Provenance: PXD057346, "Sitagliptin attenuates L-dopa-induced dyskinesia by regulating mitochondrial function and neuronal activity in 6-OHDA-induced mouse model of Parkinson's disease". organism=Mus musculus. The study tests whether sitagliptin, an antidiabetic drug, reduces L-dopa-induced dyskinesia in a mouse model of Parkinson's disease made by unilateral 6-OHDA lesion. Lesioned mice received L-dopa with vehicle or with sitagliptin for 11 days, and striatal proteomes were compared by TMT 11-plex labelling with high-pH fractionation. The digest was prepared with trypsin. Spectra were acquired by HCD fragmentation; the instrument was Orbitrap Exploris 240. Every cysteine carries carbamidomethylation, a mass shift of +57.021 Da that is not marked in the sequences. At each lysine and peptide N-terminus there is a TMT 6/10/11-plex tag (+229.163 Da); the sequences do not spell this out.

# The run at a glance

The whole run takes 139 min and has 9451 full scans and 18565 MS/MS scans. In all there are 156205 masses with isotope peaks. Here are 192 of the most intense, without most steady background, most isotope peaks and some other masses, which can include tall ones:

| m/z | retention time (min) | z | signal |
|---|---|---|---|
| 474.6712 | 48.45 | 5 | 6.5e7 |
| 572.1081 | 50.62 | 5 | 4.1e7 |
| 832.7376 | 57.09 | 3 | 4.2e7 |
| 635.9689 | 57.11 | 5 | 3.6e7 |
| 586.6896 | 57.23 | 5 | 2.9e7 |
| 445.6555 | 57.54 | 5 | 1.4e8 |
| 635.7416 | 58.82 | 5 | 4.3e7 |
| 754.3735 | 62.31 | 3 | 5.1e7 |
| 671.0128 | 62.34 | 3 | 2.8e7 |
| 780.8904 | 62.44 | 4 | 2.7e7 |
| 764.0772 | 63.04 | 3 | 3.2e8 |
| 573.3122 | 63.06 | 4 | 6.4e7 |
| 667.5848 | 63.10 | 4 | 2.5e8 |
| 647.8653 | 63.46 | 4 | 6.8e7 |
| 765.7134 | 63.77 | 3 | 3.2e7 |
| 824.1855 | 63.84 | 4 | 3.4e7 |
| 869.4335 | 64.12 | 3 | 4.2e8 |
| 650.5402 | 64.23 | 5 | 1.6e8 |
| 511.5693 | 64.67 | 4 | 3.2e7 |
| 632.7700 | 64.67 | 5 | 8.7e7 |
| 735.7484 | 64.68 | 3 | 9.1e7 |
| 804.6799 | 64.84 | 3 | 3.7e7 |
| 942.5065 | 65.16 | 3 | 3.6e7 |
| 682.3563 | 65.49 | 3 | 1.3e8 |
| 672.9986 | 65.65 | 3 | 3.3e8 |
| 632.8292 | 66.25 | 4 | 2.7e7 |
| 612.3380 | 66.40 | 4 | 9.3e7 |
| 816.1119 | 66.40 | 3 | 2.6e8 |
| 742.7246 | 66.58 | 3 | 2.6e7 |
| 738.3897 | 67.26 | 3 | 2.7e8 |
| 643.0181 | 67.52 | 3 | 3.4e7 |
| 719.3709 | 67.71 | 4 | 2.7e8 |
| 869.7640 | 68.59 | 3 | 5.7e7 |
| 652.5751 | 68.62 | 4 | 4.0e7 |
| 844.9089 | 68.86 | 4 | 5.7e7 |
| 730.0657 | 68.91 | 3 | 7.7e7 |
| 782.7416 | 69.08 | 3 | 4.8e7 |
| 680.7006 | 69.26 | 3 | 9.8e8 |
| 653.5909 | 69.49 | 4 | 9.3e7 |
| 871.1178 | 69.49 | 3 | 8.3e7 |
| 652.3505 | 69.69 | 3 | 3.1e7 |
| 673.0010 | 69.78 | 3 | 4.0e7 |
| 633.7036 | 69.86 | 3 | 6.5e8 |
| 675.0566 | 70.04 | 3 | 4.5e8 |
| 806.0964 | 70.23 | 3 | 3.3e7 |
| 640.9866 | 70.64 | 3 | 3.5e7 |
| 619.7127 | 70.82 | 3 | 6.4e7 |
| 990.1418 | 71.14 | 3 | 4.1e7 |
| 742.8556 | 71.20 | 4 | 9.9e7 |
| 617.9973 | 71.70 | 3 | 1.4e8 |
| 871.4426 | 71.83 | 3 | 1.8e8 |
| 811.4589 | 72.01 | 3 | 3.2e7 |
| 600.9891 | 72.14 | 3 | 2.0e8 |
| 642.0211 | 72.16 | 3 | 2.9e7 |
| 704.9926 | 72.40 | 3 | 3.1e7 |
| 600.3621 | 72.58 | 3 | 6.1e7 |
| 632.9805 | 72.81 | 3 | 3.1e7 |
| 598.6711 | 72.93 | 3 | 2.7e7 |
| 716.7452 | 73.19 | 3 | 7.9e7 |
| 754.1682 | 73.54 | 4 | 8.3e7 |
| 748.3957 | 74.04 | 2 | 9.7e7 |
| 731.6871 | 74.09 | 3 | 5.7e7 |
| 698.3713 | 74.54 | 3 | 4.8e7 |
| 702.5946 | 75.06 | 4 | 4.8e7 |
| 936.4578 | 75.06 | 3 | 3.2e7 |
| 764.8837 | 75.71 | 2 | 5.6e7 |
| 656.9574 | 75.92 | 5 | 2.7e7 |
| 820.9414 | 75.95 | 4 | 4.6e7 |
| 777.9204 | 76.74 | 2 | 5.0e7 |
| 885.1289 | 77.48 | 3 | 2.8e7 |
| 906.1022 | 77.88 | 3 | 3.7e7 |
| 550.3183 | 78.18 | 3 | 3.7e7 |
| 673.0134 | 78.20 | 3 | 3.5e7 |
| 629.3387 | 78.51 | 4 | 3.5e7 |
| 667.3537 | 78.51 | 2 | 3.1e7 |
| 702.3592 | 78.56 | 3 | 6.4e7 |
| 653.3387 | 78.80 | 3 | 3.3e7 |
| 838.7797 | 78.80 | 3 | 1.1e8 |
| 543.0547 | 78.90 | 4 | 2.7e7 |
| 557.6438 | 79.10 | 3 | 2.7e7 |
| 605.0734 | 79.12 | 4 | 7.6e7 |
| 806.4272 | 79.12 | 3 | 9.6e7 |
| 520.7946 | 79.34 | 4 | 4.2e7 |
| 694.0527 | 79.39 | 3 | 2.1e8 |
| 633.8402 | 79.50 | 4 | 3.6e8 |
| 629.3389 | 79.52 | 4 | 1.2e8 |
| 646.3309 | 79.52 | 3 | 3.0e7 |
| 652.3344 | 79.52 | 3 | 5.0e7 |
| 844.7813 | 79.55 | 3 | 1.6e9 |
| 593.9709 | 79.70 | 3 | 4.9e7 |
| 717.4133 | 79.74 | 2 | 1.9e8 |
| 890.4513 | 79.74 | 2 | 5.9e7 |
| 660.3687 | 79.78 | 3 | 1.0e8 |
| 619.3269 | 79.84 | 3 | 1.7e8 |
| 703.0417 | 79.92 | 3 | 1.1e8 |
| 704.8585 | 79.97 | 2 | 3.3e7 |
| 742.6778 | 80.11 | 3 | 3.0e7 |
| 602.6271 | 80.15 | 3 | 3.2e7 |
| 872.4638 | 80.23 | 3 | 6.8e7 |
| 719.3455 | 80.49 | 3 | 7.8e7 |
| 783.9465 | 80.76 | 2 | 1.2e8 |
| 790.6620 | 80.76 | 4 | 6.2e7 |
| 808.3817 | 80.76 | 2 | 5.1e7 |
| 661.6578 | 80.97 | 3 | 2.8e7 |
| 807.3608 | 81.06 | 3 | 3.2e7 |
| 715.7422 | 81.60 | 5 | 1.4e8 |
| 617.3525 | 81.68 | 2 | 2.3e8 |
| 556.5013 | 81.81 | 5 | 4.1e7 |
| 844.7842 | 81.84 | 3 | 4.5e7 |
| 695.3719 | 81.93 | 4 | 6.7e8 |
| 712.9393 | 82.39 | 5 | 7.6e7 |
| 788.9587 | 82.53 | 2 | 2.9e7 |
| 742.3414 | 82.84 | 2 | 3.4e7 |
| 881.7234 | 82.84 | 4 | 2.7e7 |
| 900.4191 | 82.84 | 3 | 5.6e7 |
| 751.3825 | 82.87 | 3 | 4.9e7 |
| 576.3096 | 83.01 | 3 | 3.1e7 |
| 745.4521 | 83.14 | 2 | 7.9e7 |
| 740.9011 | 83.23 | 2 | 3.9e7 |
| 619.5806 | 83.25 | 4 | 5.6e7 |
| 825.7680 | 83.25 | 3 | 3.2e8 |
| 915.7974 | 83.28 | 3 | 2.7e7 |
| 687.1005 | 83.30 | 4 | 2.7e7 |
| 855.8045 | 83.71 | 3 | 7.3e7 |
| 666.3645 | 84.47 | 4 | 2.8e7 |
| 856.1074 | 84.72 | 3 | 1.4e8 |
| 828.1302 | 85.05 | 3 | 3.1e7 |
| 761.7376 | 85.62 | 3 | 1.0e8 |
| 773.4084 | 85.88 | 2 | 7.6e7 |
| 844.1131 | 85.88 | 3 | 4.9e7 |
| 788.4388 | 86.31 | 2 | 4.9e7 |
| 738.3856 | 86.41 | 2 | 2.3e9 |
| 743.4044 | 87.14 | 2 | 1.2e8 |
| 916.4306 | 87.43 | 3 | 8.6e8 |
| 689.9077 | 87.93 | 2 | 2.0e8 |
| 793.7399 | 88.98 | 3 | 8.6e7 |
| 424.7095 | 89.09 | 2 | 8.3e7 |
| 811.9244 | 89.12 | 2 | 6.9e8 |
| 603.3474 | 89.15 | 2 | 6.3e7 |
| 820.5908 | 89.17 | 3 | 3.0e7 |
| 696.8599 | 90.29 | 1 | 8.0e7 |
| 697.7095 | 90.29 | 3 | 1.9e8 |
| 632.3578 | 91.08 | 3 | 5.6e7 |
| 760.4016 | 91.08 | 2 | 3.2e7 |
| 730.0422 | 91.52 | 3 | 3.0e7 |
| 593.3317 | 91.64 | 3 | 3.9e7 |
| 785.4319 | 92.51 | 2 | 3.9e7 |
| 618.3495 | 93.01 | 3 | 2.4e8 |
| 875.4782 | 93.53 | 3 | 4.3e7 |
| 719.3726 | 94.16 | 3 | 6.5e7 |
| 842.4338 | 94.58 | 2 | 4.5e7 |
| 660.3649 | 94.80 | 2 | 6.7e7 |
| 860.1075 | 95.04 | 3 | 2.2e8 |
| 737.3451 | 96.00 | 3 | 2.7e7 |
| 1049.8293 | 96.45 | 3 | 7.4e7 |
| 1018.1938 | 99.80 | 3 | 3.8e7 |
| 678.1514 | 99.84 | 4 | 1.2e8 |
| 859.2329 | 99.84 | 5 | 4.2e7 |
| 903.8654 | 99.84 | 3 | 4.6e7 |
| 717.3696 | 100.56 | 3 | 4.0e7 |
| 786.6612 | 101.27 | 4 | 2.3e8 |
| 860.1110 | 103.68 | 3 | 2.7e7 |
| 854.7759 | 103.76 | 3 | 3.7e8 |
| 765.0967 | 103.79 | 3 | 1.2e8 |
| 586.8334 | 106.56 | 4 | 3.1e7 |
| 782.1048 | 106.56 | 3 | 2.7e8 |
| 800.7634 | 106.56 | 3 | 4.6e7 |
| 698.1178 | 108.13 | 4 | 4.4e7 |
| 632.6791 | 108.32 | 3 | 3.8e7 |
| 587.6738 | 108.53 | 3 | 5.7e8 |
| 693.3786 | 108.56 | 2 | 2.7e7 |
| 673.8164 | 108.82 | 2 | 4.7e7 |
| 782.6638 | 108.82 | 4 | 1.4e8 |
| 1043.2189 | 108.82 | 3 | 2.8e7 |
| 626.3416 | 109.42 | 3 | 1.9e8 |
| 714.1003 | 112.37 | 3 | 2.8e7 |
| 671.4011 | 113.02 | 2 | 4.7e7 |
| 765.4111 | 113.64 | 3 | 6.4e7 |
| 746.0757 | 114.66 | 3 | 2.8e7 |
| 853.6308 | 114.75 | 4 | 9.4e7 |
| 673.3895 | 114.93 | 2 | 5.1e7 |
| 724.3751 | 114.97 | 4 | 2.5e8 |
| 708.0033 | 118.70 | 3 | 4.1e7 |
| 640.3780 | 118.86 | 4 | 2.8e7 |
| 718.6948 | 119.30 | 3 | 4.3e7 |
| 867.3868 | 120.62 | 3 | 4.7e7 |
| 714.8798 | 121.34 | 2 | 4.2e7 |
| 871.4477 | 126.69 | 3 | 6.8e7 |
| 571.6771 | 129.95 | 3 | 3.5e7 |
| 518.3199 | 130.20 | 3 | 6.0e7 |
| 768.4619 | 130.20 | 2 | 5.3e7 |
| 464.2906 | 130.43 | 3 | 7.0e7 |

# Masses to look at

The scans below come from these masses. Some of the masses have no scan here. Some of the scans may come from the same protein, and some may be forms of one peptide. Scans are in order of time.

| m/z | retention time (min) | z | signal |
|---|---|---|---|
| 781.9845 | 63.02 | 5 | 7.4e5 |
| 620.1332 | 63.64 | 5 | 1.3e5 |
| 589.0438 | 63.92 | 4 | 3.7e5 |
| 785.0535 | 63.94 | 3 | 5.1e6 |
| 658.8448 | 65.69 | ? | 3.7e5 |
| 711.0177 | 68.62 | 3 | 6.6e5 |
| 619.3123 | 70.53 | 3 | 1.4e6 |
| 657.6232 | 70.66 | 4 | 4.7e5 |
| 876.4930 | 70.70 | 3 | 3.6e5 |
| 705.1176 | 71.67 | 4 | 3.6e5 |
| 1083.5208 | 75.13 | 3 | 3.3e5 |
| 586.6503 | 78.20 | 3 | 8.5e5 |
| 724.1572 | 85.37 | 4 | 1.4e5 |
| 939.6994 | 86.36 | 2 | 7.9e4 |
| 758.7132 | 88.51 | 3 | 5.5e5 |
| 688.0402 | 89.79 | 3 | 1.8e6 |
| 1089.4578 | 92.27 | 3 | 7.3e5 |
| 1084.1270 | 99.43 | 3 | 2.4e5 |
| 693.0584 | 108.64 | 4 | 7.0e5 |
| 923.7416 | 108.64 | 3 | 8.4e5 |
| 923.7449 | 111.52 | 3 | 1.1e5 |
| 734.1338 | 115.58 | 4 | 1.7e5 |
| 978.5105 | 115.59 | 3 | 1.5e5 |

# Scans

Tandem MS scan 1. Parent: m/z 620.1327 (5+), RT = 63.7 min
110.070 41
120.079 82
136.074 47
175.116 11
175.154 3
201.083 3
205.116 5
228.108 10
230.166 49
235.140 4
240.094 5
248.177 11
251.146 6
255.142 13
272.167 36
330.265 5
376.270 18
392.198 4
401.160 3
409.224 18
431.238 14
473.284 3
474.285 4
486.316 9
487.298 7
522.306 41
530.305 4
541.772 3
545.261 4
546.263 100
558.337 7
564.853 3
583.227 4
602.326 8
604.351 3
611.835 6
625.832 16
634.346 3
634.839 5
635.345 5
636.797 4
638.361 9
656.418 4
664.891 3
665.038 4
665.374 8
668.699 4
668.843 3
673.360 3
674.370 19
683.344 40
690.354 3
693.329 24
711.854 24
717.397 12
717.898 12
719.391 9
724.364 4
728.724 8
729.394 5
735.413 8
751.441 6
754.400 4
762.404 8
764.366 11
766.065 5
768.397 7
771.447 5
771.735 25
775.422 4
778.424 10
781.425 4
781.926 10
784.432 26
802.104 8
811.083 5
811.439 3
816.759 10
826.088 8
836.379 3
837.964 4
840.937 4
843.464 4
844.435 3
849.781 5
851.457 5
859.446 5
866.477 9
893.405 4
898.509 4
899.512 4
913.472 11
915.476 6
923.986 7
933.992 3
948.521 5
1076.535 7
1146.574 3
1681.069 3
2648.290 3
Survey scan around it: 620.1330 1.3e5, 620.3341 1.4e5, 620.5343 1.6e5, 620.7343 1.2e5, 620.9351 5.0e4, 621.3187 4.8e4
Fragment matches: b3 at 546.263, Imm-F at 120.079, tag ion at 230.166, Imm-Y at 136.074, Imm-H at 110.070, y4 at 522.306, b8^2+ at 683.344, y2 at 272.167, y6 at 784.432, b14^3+ at 771.735, b9^2+ at 711.854, b4 at 693.329, b12^3+ at 674.370, y3 at 409.224, b7^2+ at 625.832, b2 at 431.238, y2-NH3 at 255.142, y9^2+ iso1 at 717.898, y9^2+ at 717.397, y7 at 913.472, b5 at 764.366, y1 at 175.116, y15^3+ at 778.424, y12^2+ at 866.477, internal QK at 486.316, internal EKN[Deamidated] at 602.326, b15^3+ at 826.088, y16^3+ at 802.104, y14^3+ at 735.413, b13^3+ at 728.724, y8 at 1076.535, internal AEK at 558.337, y13^2+ at 923.986, internal EK at 487.298, b10^2+ at 768.397, internal LH at 251.146, y13-NH3^2+ at 915.476, y3^2+ at 205.116, b6 at 893.405, internal GLQK at 656.418, y3-NH3 at 392.198, internal KN[Deamidated]G at 530.305, y10^2+ at 781.425, y11^2+ at 837.964, internal AEKN[Deamidated] at 673.360, internal AE at 201.083, y5-NH3 at 604.351, internal KN[Deamidated] at 473.284
Likeliest peptide: SNDFAEKN[Deamidated]GLQKYEYVLHPR
ID confidence: 0.99

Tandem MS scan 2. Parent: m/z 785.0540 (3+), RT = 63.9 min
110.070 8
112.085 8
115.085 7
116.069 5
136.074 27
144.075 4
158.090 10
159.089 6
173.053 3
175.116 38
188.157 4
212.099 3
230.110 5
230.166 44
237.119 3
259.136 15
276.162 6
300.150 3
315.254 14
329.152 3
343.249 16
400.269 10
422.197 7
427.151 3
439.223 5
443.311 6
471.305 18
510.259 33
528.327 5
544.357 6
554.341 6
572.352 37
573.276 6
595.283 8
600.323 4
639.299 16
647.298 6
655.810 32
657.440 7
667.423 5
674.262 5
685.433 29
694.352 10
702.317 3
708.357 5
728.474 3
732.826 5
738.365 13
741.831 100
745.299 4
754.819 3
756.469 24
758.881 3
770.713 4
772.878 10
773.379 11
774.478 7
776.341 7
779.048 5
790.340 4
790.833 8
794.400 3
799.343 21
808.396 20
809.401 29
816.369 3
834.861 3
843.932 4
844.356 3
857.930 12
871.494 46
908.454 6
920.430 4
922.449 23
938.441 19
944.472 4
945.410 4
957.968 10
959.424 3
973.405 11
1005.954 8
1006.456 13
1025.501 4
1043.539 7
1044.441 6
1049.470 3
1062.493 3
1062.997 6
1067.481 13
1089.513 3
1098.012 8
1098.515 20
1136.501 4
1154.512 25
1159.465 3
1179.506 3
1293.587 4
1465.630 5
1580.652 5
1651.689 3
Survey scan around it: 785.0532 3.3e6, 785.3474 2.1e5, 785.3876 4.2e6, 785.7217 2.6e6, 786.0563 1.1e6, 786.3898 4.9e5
Fragment matches: y13^2+ at 741.831, b7 at 871.494, tag ion at 230.166, y1 at 175.116, b4 at 572.352, y4 at 510.259, y11^2+ at 655.810, y7 at 809.401, b5 at 685.433, Imm-Y at 136.074, y10 at 1154.512, b6 at 756.469, b16^2+ at 922.449, y14^2+ at 799.343, b14^2+ at 808.396, y8 at 938.441, b3 at 471.305, b1 at 343.249, y5 at 639.299, y2-NH3 at 259.136, a1 at 315.254, y9 at 1067.481, y19^2+ iso1 at 1006.456, y6 at 738.365, b15^2+ at 857.930, b13^2+ iso1 at 773.379, b17^2+ at 957.968, y1-NH3 at 158.090, b2 at 400.269, b13^2+ at 772.878, y19^2+ at 1005.954, y14-NH3^2+ at 790.833, Imm-R-NH3 at 112.085, y3-NH3 at 422.197, b9 at 1043.539, a5 at 657.440, y2 at 276.162, y11-NH3^2+ at 647.298, b4-H2O at 554.341, a4 at 544.357, a3 at 443.311, y3 at 439.223, y14-NH3 at 1580.652, y13-H2O^2+ at 732.826, internal GAT at 230.110, b5-H2O at 667.423, b12^2+ at 708.357, y13-NH3 at 1465.630, precursor-H2O^3+ at 779.048, y14-H2O^2+ at 790.340, b10^2+ at 600.323, y10-H2O at 1136.501, y8-H2O at 920.430, y11-NH3 at 1293.587, y15^2+ at 834.861, y9-H2O at 1049.470, internal GAT-H2O at 212.099, y15-NH3 at 1651.689, internal LAN[Deamidated] at 300.150, internal N[Deamidated]G at 173.053, a6 at 728.474, internal GDR at 329.152
Likeliest peptide: LGATLAN[Deamidated]GDRSEEAVEAYTR
ID confidence: 0.99

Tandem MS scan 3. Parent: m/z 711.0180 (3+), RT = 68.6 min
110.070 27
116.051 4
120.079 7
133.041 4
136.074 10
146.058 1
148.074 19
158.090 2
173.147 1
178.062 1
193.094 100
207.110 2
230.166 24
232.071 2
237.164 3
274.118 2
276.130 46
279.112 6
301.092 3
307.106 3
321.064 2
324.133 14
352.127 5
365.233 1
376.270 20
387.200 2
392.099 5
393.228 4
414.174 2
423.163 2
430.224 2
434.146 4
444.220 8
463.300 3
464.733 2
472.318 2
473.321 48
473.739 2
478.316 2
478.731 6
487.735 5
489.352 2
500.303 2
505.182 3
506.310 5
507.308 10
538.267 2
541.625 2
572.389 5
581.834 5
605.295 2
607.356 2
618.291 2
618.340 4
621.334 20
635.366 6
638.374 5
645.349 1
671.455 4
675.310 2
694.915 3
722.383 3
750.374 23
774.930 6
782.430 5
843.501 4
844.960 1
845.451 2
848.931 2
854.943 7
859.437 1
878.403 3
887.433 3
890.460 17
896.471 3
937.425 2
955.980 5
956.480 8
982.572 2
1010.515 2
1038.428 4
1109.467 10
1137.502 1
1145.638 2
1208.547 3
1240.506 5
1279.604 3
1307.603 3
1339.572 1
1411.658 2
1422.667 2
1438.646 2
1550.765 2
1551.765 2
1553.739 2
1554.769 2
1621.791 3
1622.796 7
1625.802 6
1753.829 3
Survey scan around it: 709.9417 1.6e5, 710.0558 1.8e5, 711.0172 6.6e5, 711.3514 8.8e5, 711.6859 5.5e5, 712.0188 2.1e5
Fragment matches: Imm-H at 110.070, tag ion at 230.166, b4 at 750.374, b3 at 621.334, y1 at 376.270, y2 at 507.308, Imm-Y at 136.074, b5^2+ at 444.220, Imm-F at 120.079, b6-H2O^2+ at 478.731, y3 at 635.366, y4 at 782.430, b2 at 506.310, b6^2+ at 487.735, y3-NH3 at 618.340, b1 at 393.228, y5 at 896.471, b5 at 887.433, a4 at 722.383, y6 at 1010.515, b8^2+ at 618.291, b9^2+ at 675.310, a2 at 478.316, a5 at 859.437, a1 at 365.233
Likeliest peptide: YIN[Deamidated]EHSFNNFQMK
ID confidence: 0.99

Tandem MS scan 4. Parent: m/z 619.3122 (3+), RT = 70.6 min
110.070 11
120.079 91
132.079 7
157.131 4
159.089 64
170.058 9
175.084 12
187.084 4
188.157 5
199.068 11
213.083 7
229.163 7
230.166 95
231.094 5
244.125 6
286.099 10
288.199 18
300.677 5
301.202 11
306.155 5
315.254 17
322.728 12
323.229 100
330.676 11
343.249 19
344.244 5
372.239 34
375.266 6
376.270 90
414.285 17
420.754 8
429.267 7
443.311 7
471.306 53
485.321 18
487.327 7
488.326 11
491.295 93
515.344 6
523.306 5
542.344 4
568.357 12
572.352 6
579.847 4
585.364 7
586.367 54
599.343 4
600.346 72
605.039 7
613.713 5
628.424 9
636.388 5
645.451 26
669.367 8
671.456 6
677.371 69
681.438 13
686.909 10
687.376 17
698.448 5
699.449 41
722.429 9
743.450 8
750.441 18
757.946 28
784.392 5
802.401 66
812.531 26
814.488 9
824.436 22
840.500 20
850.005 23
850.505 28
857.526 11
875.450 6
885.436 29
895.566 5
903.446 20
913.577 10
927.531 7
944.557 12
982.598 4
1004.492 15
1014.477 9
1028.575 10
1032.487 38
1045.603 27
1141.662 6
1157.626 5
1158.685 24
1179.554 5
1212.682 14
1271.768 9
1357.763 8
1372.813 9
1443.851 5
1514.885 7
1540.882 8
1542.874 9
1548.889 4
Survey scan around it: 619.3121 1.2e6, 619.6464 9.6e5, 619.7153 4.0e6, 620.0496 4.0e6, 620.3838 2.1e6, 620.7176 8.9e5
Fragment matches: tag ion at 230.166, y2 at 491.295, Imm-F at 120.079, y1 at 376.270, b4 at 600.346, y3 at 677.371, b6 at 802.401, Imm-W at 159.089, b3 at 471.306, b8 at 1032.487, b2 at 372.239, b7-H2O at 885.436, y4 at 824.436, b7 at 903.446, b5 at 687.376, a8 at 1004.492, b1 at 301.202, y3-NH3^2+ at 330.676, b8-H2O at 1014.477, b5-H2O at 669.367, a3 at 443.311, internal TE-H2O at 213.083, a7 at 875.450, a4 at 572.352, a2 at 344.244, b9 at 1179.554, b6-H2O at 784.392, internal TE at 231.094
Likeliest peptide: AAVESDTEFWDK
ID confidence: 0.99
Probably mixed in: IAATILTSPDLRK, 3+, precursor 619.72. Ions: b2 at 414.285, b3 at 485.321, b4 at 586.367, y3 at 645.451, b5 at 699.449, b6 at 812.531, y5 at 857.526, b7 at 913.577, y6 at 944.557, y7 at 1045.603, y8 at 1158.685, b10 at 1212.682, y9 at 1271.768, y10 at 1372.813, y11 at 1443.851, y12 at 1514.885

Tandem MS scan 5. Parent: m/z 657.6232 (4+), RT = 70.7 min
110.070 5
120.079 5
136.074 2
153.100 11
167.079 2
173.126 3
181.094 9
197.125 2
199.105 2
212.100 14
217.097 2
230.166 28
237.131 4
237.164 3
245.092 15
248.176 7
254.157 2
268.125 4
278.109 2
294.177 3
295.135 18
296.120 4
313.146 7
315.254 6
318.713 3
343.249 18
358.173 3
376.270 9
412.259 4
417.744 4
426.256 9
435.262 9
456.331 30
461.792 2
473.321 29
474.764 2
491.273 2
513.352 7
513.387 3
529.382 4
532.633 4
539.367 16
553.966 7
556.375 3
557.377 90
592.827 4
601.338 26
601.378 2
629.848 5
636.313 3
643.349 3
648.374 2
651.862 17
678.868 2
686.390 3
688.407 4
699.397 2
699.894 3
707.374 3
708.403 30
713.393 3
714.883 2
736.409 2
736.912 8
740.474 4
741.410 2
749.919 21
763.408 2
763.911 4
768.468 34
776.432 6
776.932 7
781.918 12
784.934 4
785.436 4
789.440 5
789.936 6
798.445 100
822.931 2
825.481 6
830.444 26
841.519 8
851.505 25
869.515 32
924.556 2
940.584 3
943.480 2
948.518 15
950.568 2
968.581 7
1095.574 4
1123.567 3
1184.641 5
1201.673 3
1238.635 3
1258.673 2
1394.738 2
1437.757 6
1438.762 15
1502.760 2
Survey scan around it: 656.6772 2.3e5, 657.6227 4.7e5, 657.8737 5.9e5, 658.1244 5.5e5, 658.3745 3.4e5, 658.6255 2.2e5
Fragment matches: y12-CH4SO^2+ at 798.445, b3 at 557.377, b5 at 768.468, b6 at 869.515, y10^2+ at 708.403, b2 at 456.331, y2 at 473.321, tag ion at 230.166, y8^2+ at 601.338, y12^2+ at 830.444, b6-H2O at 851.505, y11-CH4SO^2+ at 749.919, internal TPN-H2O at 295.135, b1 at 343.249, y9^2+ at 651.862, b3-H2O at 539.367, internal PM[Oxidation] at 245.092, y6 at 948.518, internal PN at 212.100, y11^2+ at 781.918, internal TP-H2O at 181.094, y1 at 376.270, a6 at 841.519, b7 at 968.581, internal TPN at 313.146, y12^3+ at 553.966, a1 at 315.254, y8-NH3 at 1184.641, a5 at 740.474, y4 at 688.407, y8-NH3^2+ at 592.827, a3 at 529.382, a7 at 940.584, y2^2+ at 237.164, y8 at 1201.673, y9-NH3^2+ at 643.349, y10-NH3^2+ at 699.894, internal PM[Oxidation]L at 358.173, Imm-Y at 136.074, internal PR at 254.157, y10-H2O^2+ at 699.397, internal VP at 197.125, b7-H2O at 950.568, y6^2+ at 474.764, internal PM[Oxidation]-CO at 217.097, y3 at 601.378, internal TP at 199.105
Likeliest peptide: IITPNTVPM[Oxidation]LTPRPYSQPK
ID confidence: 0.99

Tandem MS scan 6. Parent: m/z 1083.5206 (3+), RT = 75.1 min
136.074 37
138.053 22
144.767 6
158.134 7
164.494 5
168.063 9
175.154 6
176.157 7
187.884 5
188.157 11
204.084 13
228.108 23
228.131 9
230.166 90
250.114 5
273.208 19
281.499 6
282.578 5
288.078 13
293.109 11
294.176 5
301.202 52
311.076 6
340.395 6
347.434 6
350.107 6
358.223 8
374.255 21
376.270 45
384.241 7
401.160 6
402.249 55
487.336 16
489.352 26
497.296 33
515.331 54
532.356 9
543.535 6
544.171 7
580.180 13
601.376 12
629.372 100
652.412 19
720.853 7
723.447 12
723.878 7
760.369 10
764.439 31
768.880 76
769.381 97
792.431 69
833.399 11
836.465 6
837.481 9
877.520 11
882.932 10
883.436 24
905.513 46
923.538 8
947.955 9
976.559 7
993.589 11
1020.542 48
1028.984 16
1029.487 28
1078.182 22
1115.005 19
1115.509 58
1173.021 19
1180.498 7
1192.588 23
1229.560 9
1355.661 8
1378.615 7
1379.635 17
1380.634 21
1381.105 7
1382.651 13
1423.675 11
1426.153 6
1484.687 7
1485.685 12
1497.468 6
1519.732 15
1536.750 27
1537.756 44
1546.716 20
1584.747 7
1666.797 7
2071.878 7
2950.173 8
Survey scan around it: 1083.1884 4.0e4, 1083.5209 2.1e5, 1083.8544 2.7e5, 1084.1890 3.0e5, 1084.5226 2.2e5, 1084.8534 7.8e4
Fragment matches: b4 at 629.372, y12^2+ iso1 at 769.381, tag ion at 230.166, y12^2+ at 768.880, b5 at 792.431, b2 at 402.249, b3 at 515.331, b1 at 301.202, b7 at 1020.542, b6 at 905.513, y1 at 376.270, y12 iso1 at 1537.756, Imm-Y at 136.074, y6^2+ at 497.296, a5 at 764.439, y16^2+ iso1 at 1029.487, y12 at 1536.750, y2 at 489.352, b9 at 1192.588, a2 at 374.255, y18^2+ at 1115.005, y3 at 652.412, a1 at 273.208, a3 at 487.336, y16^2+ at 1028.984, y12-NH3 at 1519.732, internal N[Deamidated]GD at 288.078, y4 at 723.447, b11 iso1 at 1485.685, a4 at 601.376, a6 at 877.520, y13^2+ at 833.399, internal YE at 293.109, y6 at 993.589, y14^2+ at 882.932, y12-NH3^2+ at 760.369, internal LN at 228.131, y5 at 837.481, y6-NH3 at 976.559, b2-H2O at 384.241, internal PGCGGD at 544.171, b11 at 1484.687, internal LN[Deamidated]GD at 401.160
Likeliest peptide: ATLNYLN[Deamidated]GDYEVEPGCGGDRNAYLK
ID confidence: 0.99

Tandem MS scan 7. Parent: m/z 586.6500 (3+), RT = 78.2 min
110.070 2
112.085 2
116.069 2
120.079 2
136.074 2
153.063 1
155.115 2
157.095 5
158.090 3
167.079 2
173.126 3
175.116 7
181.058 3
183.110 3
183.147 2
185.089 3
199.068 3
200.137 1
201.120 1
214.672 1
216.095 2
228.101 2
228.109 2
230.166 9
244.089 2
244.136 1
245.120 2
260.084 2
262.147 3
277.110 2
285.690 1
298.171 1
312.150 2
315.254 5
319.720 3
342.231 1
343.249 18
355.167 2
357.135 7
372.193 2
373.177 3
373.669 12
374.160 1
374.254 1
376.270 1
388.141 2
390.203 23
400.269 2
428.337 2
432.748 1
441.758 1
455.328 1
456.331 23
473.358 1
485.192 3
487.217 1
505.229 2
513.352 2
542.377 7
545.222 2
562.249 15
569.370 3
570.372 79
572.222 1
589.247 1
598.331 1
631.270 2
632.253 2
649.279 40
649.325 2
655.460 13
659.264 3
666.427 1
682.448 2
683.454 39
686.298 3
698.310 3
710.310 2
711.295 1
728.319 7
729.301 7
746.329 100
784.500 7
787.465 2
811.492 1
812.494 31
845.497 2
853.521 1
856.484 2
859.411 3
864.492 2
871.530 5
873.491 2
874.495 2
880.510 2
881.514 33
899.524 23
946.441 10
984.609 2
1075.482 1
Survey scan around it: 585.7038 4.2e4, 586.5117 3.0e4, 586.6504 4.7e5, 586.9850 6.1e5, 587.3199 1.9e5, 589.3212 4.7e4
Fragment matches: y7 at 746.329, b3 at 570.372, y6 at 649.279, b4 at 683.454, b6-H2O at 881.514, b5 at 812.494, b6 at 899.524, b2 at 456.331, y3 at 390.203, b1 at 343.249, y5 at 562.249, a4 at 655.460, y7^2+ at 373.669, y9 at 946.441, tag ion at 230.166, internal PSGD at 357.135, y7-H2O at 728.319, y7-NH3 at 729.301, a3 at 542.377, a5 at 784.500, y1 at 175.116, a6 at 871.530, internal PS-CO at 157.095, a1 at 315.254, y3-NH3 at 373.177, y1-NH3 at 158.090, internal SL-CO at 173.126, y2 at 262.147, y8 at 859.411, internal PS at 185.089, internal SL-H2O at 183.110, internal PSGDQ at 485.192, y2-NH3 at 245.120, Imm-R-NH3 at 112.085, y6-NH3 at 632.253, y3-H2O at 372.193, y4 at 505.229, internal SGD at 260.084, y5-NH3 at 545.222, internal QS at 216.095, y6-H2O at 631.270, internal SGDQ at 388.141, a2 at 428.337, internal PS-H2O at 167.079, internal DQ at 244.089, internal SLP at 298.171, b4-NH3 at 666.427, internal PSGDQS at 572.222, internal SL at 201.120, y2-H2O at 244.136, y10 at 1075.482, y4-H2O at 487.217
Likeliest peptide: LLNLESLPSGDQSR
ID confidence: 0.99

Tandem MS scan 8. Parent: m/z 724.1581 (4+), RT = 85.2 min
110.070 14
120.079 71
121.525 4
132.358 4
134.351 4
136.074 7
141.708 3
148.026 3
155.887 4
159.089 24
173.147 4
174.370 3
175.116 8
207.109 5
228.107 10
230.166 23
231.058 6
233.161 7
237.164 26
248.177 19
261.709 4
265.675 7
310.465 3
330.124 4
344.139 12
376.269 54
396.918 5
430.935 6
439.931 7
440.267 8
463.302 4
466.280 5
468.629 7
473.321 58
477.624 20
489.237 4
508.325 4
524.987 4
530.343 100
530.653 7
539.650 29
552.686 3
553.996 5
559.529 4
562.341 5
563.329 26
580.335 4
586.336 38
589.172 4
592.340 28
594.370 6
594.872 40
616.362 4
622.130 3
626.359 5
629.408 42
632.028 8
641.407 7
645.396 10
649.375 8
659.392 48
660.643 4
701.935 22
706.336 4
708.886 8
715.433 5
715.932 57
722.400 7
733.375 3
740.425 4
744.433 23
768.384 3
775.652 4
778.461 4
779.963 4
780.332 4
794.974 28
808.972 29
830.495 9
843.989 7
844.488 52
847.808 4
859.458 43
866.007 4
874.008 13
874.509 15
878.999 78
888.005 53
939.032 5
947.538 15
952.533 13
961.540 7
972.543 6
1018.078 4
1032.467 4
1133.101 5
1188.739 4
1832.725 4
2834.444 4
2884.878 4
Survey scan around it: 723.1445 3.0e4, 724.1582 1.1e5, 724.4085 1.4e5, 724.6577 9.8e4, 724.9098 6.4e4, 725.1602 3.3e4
Fragment matches: y3 at 530.343, b9-H2O^2+ at 878.999, Imm-F at 120.079, y2 at 473.321, b6^2+ at 715.932, y1 at 376.269, b9^2+ at 888.005, b8^2+ at 844.488, b5^2+ at 659.392, y6 at 859.458, y4 at 629.408, b4^2+ at 594.872, b7^3+ at 539.650, b7^2+ at 808.972, b9^3+ at 592.340, b8^3+ at 563.329, y2^2+ at 237.164, Imm-W at 159.089, tag ion at 230.166, y5 at 744.433, b6^3+ at 477.624, b10-H2O^2+ at 952.533, internal LN[Deamidated]D at 344.139, b5^3+ iso1 at 440.267, y3^2+ at 265.675, b10^2+ at 961.540, b5^3+ at 439.931, y7 at 972.543, internal N[Deamidated]D at 231.058, b13^2+ at 1133.101, b4^3+ at 396.918, b4 at 1188.739, b11^2+ at 1018.078, internal N[Deamidated]DV at 330.124
Likeliest peptide: KKEDELWASFLN[Deamidated]DVGPK
ID confidence: 0.99

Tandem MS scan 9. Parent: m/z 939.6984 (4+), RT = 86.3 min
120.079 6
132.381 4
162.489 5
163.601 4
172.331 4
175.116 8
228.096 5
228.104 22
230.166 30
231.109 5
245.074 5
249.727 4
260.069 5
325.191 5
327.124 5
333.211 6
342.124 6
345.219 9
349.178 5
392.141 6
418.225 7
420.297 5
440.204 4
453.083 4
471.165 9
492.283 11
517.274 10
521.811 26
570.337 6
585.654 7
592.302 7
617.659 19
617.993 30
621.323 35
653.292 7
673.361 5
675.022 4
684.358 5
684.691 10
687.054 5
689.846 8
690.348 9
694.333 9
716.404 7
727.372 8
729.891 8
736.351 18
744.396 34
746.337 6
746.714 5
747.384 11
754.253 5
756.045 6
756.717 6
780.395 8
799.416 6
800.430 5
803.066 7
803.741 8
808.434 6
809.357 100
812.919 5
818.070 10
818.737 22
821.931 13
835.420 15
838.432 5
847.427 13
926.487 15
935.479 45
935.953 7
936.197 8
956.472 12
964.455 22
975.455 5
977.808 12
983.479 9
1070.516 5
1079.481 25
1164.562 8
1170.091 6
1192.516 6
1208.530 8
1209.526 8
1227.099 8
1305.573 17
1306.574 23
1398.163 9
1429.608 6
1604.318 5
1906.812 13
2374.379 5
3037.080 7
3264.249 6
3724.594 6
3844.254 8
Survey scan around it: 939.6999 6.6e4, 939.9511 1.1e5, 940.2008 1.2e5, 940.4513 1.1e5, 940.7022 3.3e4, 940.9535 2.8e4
Fragment matches: b5 at 809.357, y5 at 621.323, tag ion at 230.166, y9 at 1079.481, y11 iso1 at 1306.574, y8 at 964.455, y6 at 736.351, y11 at 1305.573, y7 at 835.420, y17 at 1906.812, y4 at 492.283, y3 at 345.219, b4 at 694.333, internal PEDE at 471.165, b8^2+ iso1 at 690.348, y1 at 175.116, b8^2+ at 689.846, y10 iso1 at 1209.526, y10 at 1208.530, b2 at 418.225, y11^2+ at 653.292, a1 at 333.211, internal EDP at 342.124, Imm-F at 120.079, internal FED at 392.141, internal DPK at 570.337
Likeliest peptide: MGFEDPKDKNAQESAN[Deamidated]PEDEVDEFLGR
ID confidence: 0.50
Also possible: MGFEDPKDKN[Deamidated]AQESANPEDEVDEFLGR (0.20); MGFEDPKDKNAQ[Deamidated]ESANPEDEVDEFLGR (0.15)

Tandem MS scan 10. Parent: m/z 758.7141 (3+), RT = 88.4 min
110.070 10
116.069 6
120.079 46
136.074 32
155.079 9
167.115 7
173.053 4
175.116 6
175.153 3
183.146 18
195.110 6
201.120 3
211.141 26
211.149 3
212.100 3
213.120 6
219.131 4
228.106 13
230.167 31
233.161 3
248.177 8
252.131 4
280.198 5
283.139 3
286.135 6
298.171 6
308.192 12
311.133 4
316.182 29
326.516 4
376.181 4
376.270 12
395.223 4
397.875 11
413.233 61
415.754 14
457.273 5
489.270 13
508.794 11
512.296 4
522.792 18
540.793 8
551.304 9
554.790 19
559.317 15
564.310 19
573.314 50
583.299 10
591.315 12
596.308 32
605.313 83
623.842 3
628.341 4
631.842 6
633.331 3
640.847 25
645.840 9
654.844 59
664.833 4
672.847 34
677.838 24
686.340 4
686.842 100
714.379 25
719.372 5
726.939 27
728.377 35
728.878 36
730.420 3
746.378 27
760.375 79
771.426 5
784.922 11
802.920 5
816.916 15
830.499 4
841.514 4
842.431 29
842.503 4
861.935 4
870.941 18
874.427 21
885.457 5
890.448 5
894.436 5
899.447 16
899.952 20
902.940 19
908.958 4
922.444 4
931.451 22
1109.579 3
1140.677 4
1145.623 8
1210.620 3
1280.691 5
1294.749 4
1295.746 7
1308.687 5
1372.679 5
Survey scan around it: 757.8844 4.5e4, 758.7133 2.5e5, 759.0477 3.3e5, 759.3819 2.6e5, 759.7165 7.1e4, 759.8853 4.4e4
Fragment matches: b8^2+ at 686.842, b7^2+ at 605.313, b9^2+ at 760.375, y4 at 413.233, Imm-F at 120.079, b7-H2O^2+ at 596.308, Imm-Y at 136.074, tag ion at 230.167, y3 at 316.182, internal PL at 211.141, b8-H2O^2+ at 677.838, b13^2+ at 931.451, b11^2+ at 874.427, b6^2+ at 554.790, b12^2+ at 902.940, internal PL-CO at 183.146, b10^2+ at 816.916, b4^2+ at 415.754, b5^2+ at 489.270, internal PPL at 308.192, internal GP at 155.079, b7-CH4SO at 1145.623, internal PP-CO at 167.115, internal LN[Deamidated]G at 286.135, y3-H2O at 298.171, internal PP at 195.110, b8-CH4SO at 1308.687, b8 at 1372.679, internal GPP at 252.131, y4-H2O at 395.223, b4 at 830.499, y2 at 219.131, internal FLN[Deamidated] at 376.181, internal YF at 311.133, b13-H2O^2+ at 922.444, internal N[Deamidated]G at 173.053, internal GGP at 212.100, y2-H2O at 201.120, internal YF-CO at 283.139
Likeliest peptide: GKGEM[Oxidation]MTYFLN[Deamidated]GGPPLS
ID confidence: 0.95

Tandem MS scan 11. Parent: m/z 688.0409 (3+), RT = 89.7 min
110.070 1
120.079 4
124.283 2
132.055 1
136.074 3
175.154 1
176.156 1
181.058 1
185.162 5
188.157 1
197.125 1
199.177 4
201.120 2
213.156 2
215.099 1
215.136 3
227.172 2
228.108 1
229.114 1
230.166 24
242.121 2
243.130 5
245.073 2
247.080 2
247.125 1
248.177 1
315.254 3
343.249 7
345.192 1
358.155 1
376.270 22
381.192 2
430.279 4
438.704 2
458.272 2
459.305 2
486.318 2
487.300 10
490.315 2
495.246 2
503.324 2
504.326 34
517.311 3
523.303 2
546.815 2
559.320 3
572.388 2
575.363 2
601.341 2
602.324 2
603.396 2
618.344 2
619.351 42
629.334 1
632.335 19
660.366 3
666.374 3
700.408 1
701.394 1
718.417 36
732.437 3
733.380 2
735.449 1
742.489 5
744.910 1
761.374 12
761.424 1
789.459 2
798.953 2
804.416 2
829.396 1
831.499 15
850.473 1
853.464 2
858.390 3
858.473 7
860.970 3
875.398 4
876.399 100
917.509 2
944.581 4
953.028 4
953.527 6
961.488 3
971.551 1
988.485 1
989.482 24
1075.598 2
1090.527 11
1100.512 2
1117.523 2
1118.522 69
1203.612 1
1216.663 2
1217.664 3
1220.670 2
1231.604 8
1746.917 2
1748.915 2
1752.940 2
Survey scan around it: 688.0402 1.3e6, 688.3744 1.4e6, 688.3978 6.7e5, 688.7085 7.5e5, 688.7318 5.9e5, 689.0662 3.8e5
Fragment matches: b6 at 876.399, b8 at 1118.522, y3 at 619.351, y4 at 718.417, y2 at 504.326, b7 at 989.482, tag ion at 230.166, y1 at 376.270, b4 at 632.335, y5 at 831.499, b5 at 761.374, a8 at 1090.527, y2-NH3 at 487.300, b9 at 1231.604, b1 at 343.249, internal LE at 243.130, internal IV-CO at 185.162, b2 at 430.279, internal II-CO at 199.177, y6 at 944.581, b3 at 517.311, b6-H2O at 858.390, internal LE-CO at 215.136, a1 at 315.254, a7 at 961.488, y2-H2O at 486.318, internal DE at 245.073, y3-NH3 at 602.324, b8-H2O at 1100.512, internal DL-CO at 201.120, a5 at 733.380, internal II at 227.172, y3-H2O at 601.341, internal IV at 213.156, a9 at 1203.612, y4-NH3 at 701.394, y4-H2O at 700.408, internal DL at 229.114, internal VD at 215.099, internal EDL at 358.155
Likeliest peptide: LSSDEDLEIIVDQK
ID confidence: 0.99

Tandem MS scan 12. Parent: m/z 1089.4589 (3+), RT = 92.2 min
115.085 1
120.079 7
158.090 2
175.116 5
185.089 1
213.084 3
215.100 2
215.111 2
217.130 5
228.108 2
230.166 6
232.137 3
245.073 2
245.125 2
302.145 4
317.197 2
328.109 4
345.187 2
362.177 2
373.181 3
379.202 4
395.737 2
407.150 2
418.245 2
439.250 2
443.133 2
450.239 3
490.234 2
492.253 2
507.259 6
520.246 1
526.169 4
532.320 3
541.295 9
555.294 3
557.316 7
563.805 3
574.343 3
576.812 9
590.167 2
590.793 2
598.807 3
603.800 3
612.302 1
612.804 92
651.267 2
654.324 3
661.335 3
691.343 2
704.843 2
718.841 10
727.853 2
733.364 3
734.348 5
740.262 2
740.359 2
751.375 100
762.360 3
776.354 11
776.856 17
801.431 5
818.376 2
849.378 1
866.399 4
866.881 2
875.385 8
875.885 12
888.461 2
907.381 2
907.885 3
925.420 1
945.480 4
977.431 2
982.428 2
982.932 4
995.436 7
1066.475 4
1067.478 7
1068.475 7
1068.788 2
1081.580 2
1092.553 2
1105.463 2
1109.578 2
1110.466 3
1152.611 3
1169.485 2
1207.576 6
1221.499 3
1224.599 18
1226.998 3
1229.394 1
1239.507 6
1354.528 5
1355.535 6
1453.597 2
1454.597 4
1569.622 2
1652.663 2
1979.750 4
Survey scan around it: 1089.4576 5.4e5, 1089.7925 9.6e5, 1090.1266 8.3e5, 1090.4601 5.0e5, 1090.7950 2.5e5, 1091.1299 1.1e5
Fragment matches: y7 at 751.375, b9^2+ at 612.804, b9 at 1224.599, b12^2+ iso1 at 776.856, b12^2+ at 776.354, b11^2+ at 718.841, y9 at 995.436, b3-NH3 at 557.316, Imm-F at 120.079, tag ion at 230.166, b9-NH3 at 1207.576, y12 iso1 at 1355.535, y5 at 507.259, y11 at 1239.507, y1 at 175.116, y7-NH3 at 734.348, b5-NH3 at 801.431, y12 at 1354.528, internal PF-CO at 217.130, internal DPD at 328.109, y3 at 379.202, y8 at 866.399, internal PFG at 302.145, b7-NH3 at 945.480, y6 at 654.324, y10 at 1110.466, b3 at 574.343, y2 at 232.137, internal PFGA at 373.181, b9-H2O^2+ at 603.800, y4 at 450.239, b10^2+ at 661.335, b8^2+ at 555.294, y11-H2O at 1221.499, b14^2+ iso1 at 907.885, internal DP at 213.084, internal PF at 245.125, a8 at 1081.580, b8-NH3 at 1092.553, y13 at 1453.597, internal PFSGFD at 651.267, y2-NH3 at 215.111, y5-NH3 at 490.234, internal PDDM[Oxidation]D at 590.167, internal DPDD at 443.133, b14^2+ at 907.381, b2 at 418.245, y1-NH3 at 158.090, internal DE at 245.073, b6-NH3 at 888.461, b1 at 317.197, internal SGFD at 407.150, y3-NH3 at 362.177, b8 at 1109.578, internal DV at 215.100, y9-H2O at 977.431, y8-NH3 at 849.378, internal PFGAF at 520.246, internal DP-CO at 185.089
Likeliest peptide: STRPFSGFDPDDM[Oxidation]DVDEDEDPFGAFGR
ID confidence: 0.99

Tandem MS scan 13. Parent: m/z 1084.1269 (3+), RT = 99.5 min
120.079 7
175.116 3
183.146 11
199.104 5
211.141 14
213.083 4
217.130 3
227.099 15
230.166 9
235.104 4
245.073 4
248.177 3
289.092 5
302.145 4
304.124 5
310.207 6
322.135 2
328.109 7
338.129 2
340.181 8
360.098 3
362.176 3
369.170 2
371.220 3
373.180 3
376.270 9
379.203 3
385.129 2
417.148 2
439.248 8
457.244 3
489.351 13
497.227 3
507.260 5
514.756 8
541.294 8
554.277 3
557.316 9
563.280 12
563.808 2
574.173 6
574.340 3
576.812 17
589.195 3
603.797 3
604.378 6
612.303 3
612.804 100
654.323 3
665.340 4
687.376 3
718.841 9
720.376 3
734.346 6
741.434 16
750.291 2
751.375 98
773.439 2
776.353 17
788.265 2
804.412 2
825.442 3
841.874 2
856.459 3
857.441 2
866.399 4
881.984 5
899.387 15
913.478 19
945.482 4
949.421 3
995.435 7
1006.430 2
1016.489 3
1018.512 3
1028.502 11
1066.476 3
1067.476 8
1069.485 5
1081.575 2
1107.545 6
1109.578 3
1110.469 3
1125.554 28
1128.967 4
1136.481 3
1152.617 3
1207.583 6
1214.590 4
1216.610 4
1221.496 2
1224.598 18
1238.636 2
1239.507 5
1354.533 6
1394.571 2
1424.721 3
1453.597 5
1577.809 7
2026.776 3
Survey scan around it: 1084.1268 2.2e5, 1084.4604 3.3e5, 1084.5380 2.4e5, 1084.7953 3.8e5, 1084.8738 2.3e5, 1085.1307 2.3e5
Relative to scan 12, the neutral mass is about 16.00 Da lighter. Shared peaks include that scan's y6, y7, y8, y9, y10, y11, y12 and y13. Shifted by that mass, divided by the ion's charge: that scan's b14^2+ to 899.387.
Fragment matches: b9^2+ at 612.804, y7 at 751.375, b9 at 1224.598, b12^2+ at 776.353, b14^2+ at 899.387, b3-NH3 at 557.316, b11^2+ at 718.841, tag ion at 230.166, Imm-F at 120.079, y9 at 995.435, internal DPD at 328.109, b9-NH3 at 1207.583, y7-NH3 at 734.346, internal PDDMD at 574.173, y12 at 1354.533, y5 at 507.260, y11 at 1239.507, y13 at 1453.597, internal PFG at 302.145, internal DE at 245.073, b7-NH3 at 945.482, y8 at 866.399, internal FS at 235.104, internal DP at 213.083, y10 at 1110.469, y1 at 175.116, y3 at 379.203, internal PFGA at 373.180, internal DED at 360.098, b3 at 574.340, b8 at 1109.578, y3-NH3 at 362.176, b9-H2O^2+ at 603.797, y6 at 654.323, y18 at 2026.776, a8 at 1081.575, b16^2+ at 1006.430, y11-H2O at 1221.496, b13^2+ at 841.874
Likeliest peptide: STRPFSGFDPDDMDVDEDEDPFGAFGR
ID confidence: 0.99

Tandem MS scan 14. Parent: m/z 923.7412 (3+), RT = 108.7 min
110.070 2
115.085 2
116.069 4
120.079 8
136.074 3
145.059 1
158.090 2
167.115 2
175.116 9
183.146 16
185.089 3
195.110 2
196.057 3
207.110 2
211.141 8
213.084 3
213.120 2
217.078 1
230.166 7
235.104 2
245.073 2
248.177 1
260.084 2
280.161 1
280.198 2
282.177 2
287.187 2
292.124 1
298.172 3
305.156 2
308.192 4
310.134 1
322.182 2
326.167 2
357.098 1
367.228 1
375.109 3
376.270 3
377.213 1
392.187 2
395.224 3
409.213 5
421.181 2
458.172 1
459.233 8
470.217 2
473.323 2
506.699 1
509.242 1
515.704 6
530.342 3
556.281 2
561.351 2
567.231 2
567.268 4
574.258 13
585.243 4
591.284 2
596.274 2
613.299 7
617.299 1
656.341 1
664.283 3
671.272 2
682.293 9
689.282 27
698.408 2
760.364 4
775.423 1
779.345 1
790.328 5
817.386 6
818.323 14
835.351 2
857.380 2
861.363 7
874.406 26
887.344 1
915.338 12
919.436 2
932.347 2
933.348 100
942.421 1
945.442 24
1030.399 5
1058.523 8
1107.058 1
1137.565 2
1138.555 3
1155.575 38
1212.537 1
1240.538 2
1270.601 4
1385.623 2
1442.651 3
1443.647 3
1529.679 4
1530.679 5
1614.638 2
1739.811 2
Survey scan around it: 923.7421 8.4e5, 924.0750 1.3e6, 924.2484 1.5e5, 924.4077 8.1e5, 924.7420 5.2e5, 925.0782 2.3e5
Fragment matches: b7 at 933.348, y11 at 1155.575, b5 at 689.282, y8 at 874.406, y9 at 945.442, internal PL-CO at 183.146, b6 at 818.323, b4 at 574.258, b7-H2O at 915.338, y1 at 175.116, internal PL at 211.141, Imm-F at 120.079, b3 at 459.233, y10 at 1058.523, y5 at 613.299, tag ion at 230.166, y7 at 817.386, b8 at 1030.399, a6 at 790.328, y15 iso1 at 1530.679, y3 at 409.213, y15 at 1529.679, internal PLSGDD at 585.243, y12 at 1270.601, internal PPL at 308.192, internal PPLSGD at 567.268, y6 at 760.364, internal PPLS at 395.224, internal DP-CO at 185.089, internal SGDD at 375.109, internal PLS at 298.172, internal DP at 213.084, y14 iso1 at 1443.647, y14 at 1442.651, y11-NH3 at 1138.555, y8-NH3 at 857.380, y4 at 556.281, y2-NH3 at 305.156, internal PP at 195.110, internal PLA at 282.177, internal FS-CO at 207.110, internal PLSGD at 470.217, y11-H2O at 1137.565, internal SGD at 260.084, internal DE at 245.073, y2 at 322.182, b10 at 1240.538, y1-NH3 at 158.090, y17 at 1739.811, internal FS at 235.104, internal DPL at 326.167, y3-NH3 at 392.187, b5-H2O at 671.272, y13 at 1385.623, y5-NH3 at 596.274, b1 at 287.187, b14 at 1614.638, internal PP-CO at 167.115, a10 at 1212.537, internal GFS at 292.124, internal PLS-H2O at 280.161, internal SG at 145.059, internal DE-CO at 217.078, internal DPP at 310.134
Likeliest peptide: GGDDDEDPPLSGDDPLAGGFGFSFR
ID confidence: 0.99

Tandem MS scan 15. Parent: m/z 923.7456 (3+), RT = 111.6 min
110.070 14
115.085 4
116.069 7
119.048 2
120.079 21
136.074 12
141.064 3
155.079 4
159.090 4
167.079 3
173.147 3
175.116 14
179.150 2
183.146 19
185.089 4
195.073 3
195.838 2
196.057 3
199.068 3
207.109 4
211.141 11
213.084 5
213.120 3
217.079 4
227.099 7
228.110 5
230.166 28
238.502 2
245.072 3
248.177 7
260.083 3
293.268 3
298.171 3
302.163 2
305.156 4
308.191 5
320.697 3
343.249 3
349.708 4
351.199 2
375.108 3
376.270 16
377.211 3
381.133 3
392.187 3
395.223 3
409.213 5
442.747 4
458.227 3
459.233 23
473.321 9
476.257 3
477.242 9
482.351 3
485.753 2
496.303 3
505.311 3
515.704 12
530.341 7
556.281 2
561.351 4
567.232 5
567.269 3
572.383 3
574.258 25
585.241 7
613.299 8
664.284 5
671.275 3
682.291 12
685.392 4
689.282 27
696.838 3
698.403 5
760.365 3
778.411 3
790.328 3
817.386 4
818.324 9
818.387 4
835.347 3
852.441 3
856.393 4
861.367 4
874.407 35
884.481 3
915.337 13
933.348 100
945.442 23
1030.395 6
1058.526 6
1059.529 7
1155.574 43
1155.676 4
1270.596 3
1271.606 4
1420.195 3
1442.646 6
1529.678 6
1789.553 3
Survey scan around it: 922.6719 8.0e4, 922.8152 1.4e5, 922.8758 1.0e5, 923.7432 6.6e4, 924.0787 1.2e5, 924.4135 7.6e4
Same precursor as scan 14, but 3 min later. The peaks in common include that scan's y7, y8, y9, y10, y11, y12, y14 and y15.
Fragment matches: b7 at 933.348, y11 at 1155.574, y8 at 874.407, tag ion at 230.166, b5 at 689.282, b4 at 574.258, b3 at 459.233, y9 at 945.442, Imm-F at 120.079, internal PL-CO at 183.146, y1 at 175.116, b7-H2O at 915.337, internal PL at 211.141, b6 at 818.324, y5 at 613.299, y10 iso1 at 1059.529, internal PLSGDD at 585.241, b8 at 1030.395, y15 at 1529.678, y10 at 1058.526, y14 at 1442.646, internal DP at 213.084, y3 at 409.213, internal PPL at 308.191, y2-NH3 at 305.156, y8-H2O at 856.393, internal DE-CO at 217.079, y7 at 817.386, y12 iso1 at 1271.606, internal DP-CO at 185.089, internal DE at 245.072, y6 at 760.365, internal PPLS at 395.223, a6 at 790.328, y12 at 1270.596, internal SGD at 260.083, internal PLS at 298.171, internal SGDD at 375.108, b5-H2O at 671.275, internal PPLSGD at 567.269, y3-NH3 at 392.187, y4 at 556.281
Likeliest peptide: GGDDDEDPPLSGDDPLAGGFGFSFR
ID confidence: 0.99

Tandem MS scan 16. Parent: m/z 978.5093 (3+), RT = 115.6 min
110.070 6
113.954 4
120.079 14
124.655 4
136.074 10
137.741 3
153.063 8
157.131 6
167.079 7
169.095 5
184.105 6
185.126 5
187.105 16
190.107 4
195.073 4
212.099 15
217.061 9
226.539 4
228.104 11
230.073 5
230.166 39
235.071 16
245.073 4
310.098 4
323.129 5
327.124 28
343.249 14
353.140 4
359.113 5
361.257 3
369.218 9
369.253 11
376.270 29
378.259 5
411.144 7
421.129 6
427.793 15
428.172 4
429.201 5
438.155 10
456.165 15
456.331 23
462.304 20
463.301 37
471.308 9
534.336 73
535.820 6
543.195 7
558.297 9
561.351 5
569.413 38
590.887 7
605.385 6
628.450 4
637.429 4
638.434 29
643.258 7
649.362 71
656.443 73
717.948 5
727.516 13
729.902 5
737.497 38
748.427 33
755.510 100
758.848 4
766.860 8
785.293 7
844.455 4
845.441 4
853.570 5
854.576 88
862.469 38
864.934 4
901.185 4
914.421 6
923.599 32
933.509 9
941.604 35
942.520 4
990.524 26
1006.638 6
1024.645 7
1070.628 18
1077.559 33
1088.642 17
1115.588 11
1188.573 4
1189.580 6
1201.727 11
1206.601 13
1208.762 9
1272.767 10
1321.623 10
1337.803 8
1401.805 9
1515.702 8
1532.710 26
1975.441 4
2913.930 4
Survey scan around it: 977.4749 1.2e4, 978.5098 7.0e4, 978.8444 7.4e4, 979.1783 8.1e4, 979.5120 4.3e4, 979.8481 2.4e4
Fragment matches: b5 at 755.510, b6 at 854.576, y3 at 534.336, b4 at 656.443, y4 at 649.362, tag ion at 230.166, b5-H2O at 737.497, b3 at 569.413, y6 at 862.469, y2 at 463.301, b7 at 941.604, y9 at 1077.559, y5 at 748.427, b7-H2O at 923.599, y1 at 376.270, b4-H2O at 638.434, internal PND at 327.124, y13 at 1532.710, y8 at 990.524, b2 at 456.331, b8-H2O at 1070.628, b8 at 1088.642, internal SM[Oxidation] at 235.071, internal SV at 187.105, internal PN at 212.099, internal EPND at 456.165, b1 at 343.249, y10 at 1206.601, a5 at 727.516, b9 at 1201.727, b10 at 1272.767, y11 at 1321.623, b10-CH4SO at 1208.762, b11 at 1401.805, internal SM[Oxidation]-H2O at 217.061, y7 at 933.509, y13-NH3 at 1515.702, y13^2+ at 766.860, b11-CH4SO at 1337.803, b8-CH4SO at 1024.645, internal PNDES at 543.195, internal PN-CO at 184.105, y10-NH3 at 1189.580, internal LA-CO at 157.131, internal LA at 185.126, internal NDE at 359.113, internal ND at 230.073, internal SV-H2O at 169.095, a4 at 628.450, y6-H2O at 844.455, y6-NH3 at 845.441, internal DE at 245.073
Likeliest peptide: ILLSVVSM[Oxidation]LAEPNDESGANVDASK
ID confidence: 0.99

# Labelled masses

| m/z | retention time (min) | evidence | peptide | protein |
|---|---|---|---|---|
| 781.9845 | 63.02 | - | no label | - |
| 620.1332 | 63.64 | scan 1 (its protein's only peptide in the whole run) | SNDFAEKN[Deamidated]GLQKYEYVLHPR | Lclat1 (rests on one peptide) |
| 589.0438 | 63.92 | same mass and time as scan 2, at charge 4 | LGATLAN[Deamidated]GDRSEEAVEAYTR | Pex5l |
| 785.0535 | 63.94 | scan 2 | LGATLAN[Deamidated]GDRSEEAVEAYTR | Pex5l |
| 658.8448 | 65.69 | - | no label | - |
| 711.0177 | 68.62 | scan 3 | YIN[Deamidated]EHSFNNFQMK | Adcy5 |
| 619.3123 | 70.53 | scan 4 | AAVESDTEFWDK | Pex5l |
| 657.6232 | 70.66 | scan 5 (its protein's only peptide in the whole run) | IITPNTVPM[Oxidation]LTPRPYSQPK | Limch1 (rests on one peptide) |
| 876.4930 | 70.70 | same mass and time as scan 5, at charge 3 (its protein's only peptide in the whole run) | IITPNTVPM[Oxidation]LTPRPYSQPK | Limch1 (rests on one peptide) |
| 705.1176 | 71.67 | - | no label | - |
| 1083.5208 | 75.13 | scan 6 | ATLNYLN[Deamidated]GDYEVEPGCGGDRNAYLK | Adcy5 |
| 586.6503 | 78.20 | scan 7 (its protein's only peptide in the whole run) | LLNLESLPSGDQSR | Supv3l1 (rests on one peptide) |
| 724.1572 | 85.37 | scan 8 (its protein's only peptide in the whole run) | KKEDELWASFLN[Deamidated]DVGPK | Cfdp1 (rests on one peptide) |
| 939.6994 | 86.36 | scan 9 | MGFEDPKDKNAQESAN[Deamidated]PEDEVDEFLGR (uncertain) | Adcy5 |
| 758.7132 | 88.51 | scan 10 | GKGEM[Oxidation]MTYFLN[Deamidated]GGPPLS | Adcy5 |
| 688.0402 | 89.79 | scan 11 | LSSDEDLEIIVDQK | Pex5l |
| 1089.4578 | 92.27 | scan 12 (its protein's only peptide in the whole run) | STRPFSGFDPDDM[Oxidation]DVDEDEDPFGAFGR | Dnajb5 (rests on one peptide) |
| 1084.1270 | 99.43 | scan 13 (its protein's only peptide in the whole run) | STRPFSGFDPDDMDVDEDEDPFGAFGR | Dnajb5 (rests on one peptide) |
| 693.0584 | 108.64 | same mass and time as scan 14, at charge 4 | GGDDDEDPPLSGDDPLAGGFGFSFR | Adcy5 |
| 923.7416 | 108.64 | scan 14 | GGDDDEDPPLSGDDPLAGGFGFSFR | Adcy5 |
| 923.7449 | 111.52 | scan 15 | GGDDDEDPPLSGDDPLAGGFGFSFR | Adcy5 |
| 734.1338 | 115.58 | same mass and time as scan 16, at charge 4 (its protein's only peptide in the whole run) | ILLSVVSM[Oxidation]LAEPNDESGANVDASK | Ube2g2 (rests on one peptide) |
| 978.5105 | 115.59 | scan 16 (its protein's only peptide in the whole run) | ILLSVVSM[Oxidation]LAEPNDESGANVDASK | Ube2g2 (rests on one peptide) |

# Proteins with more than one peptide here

- Scans 2, 4 and 11: 3 peptides of PEX5-related protein (Pex5l, D3YYH0). These scans cover residues 16-29, 236-247 and 479-498 of its 591 residues.
- Scans 3, 6, 9, 10, 14 and 15: 5 peptides of Adenylate cyclase type 5 (Adcy5, P84309). These scans cover residues 75-99, 610-634, 697-723, 1165-1177 and 1246-1262 of its 1262 residues.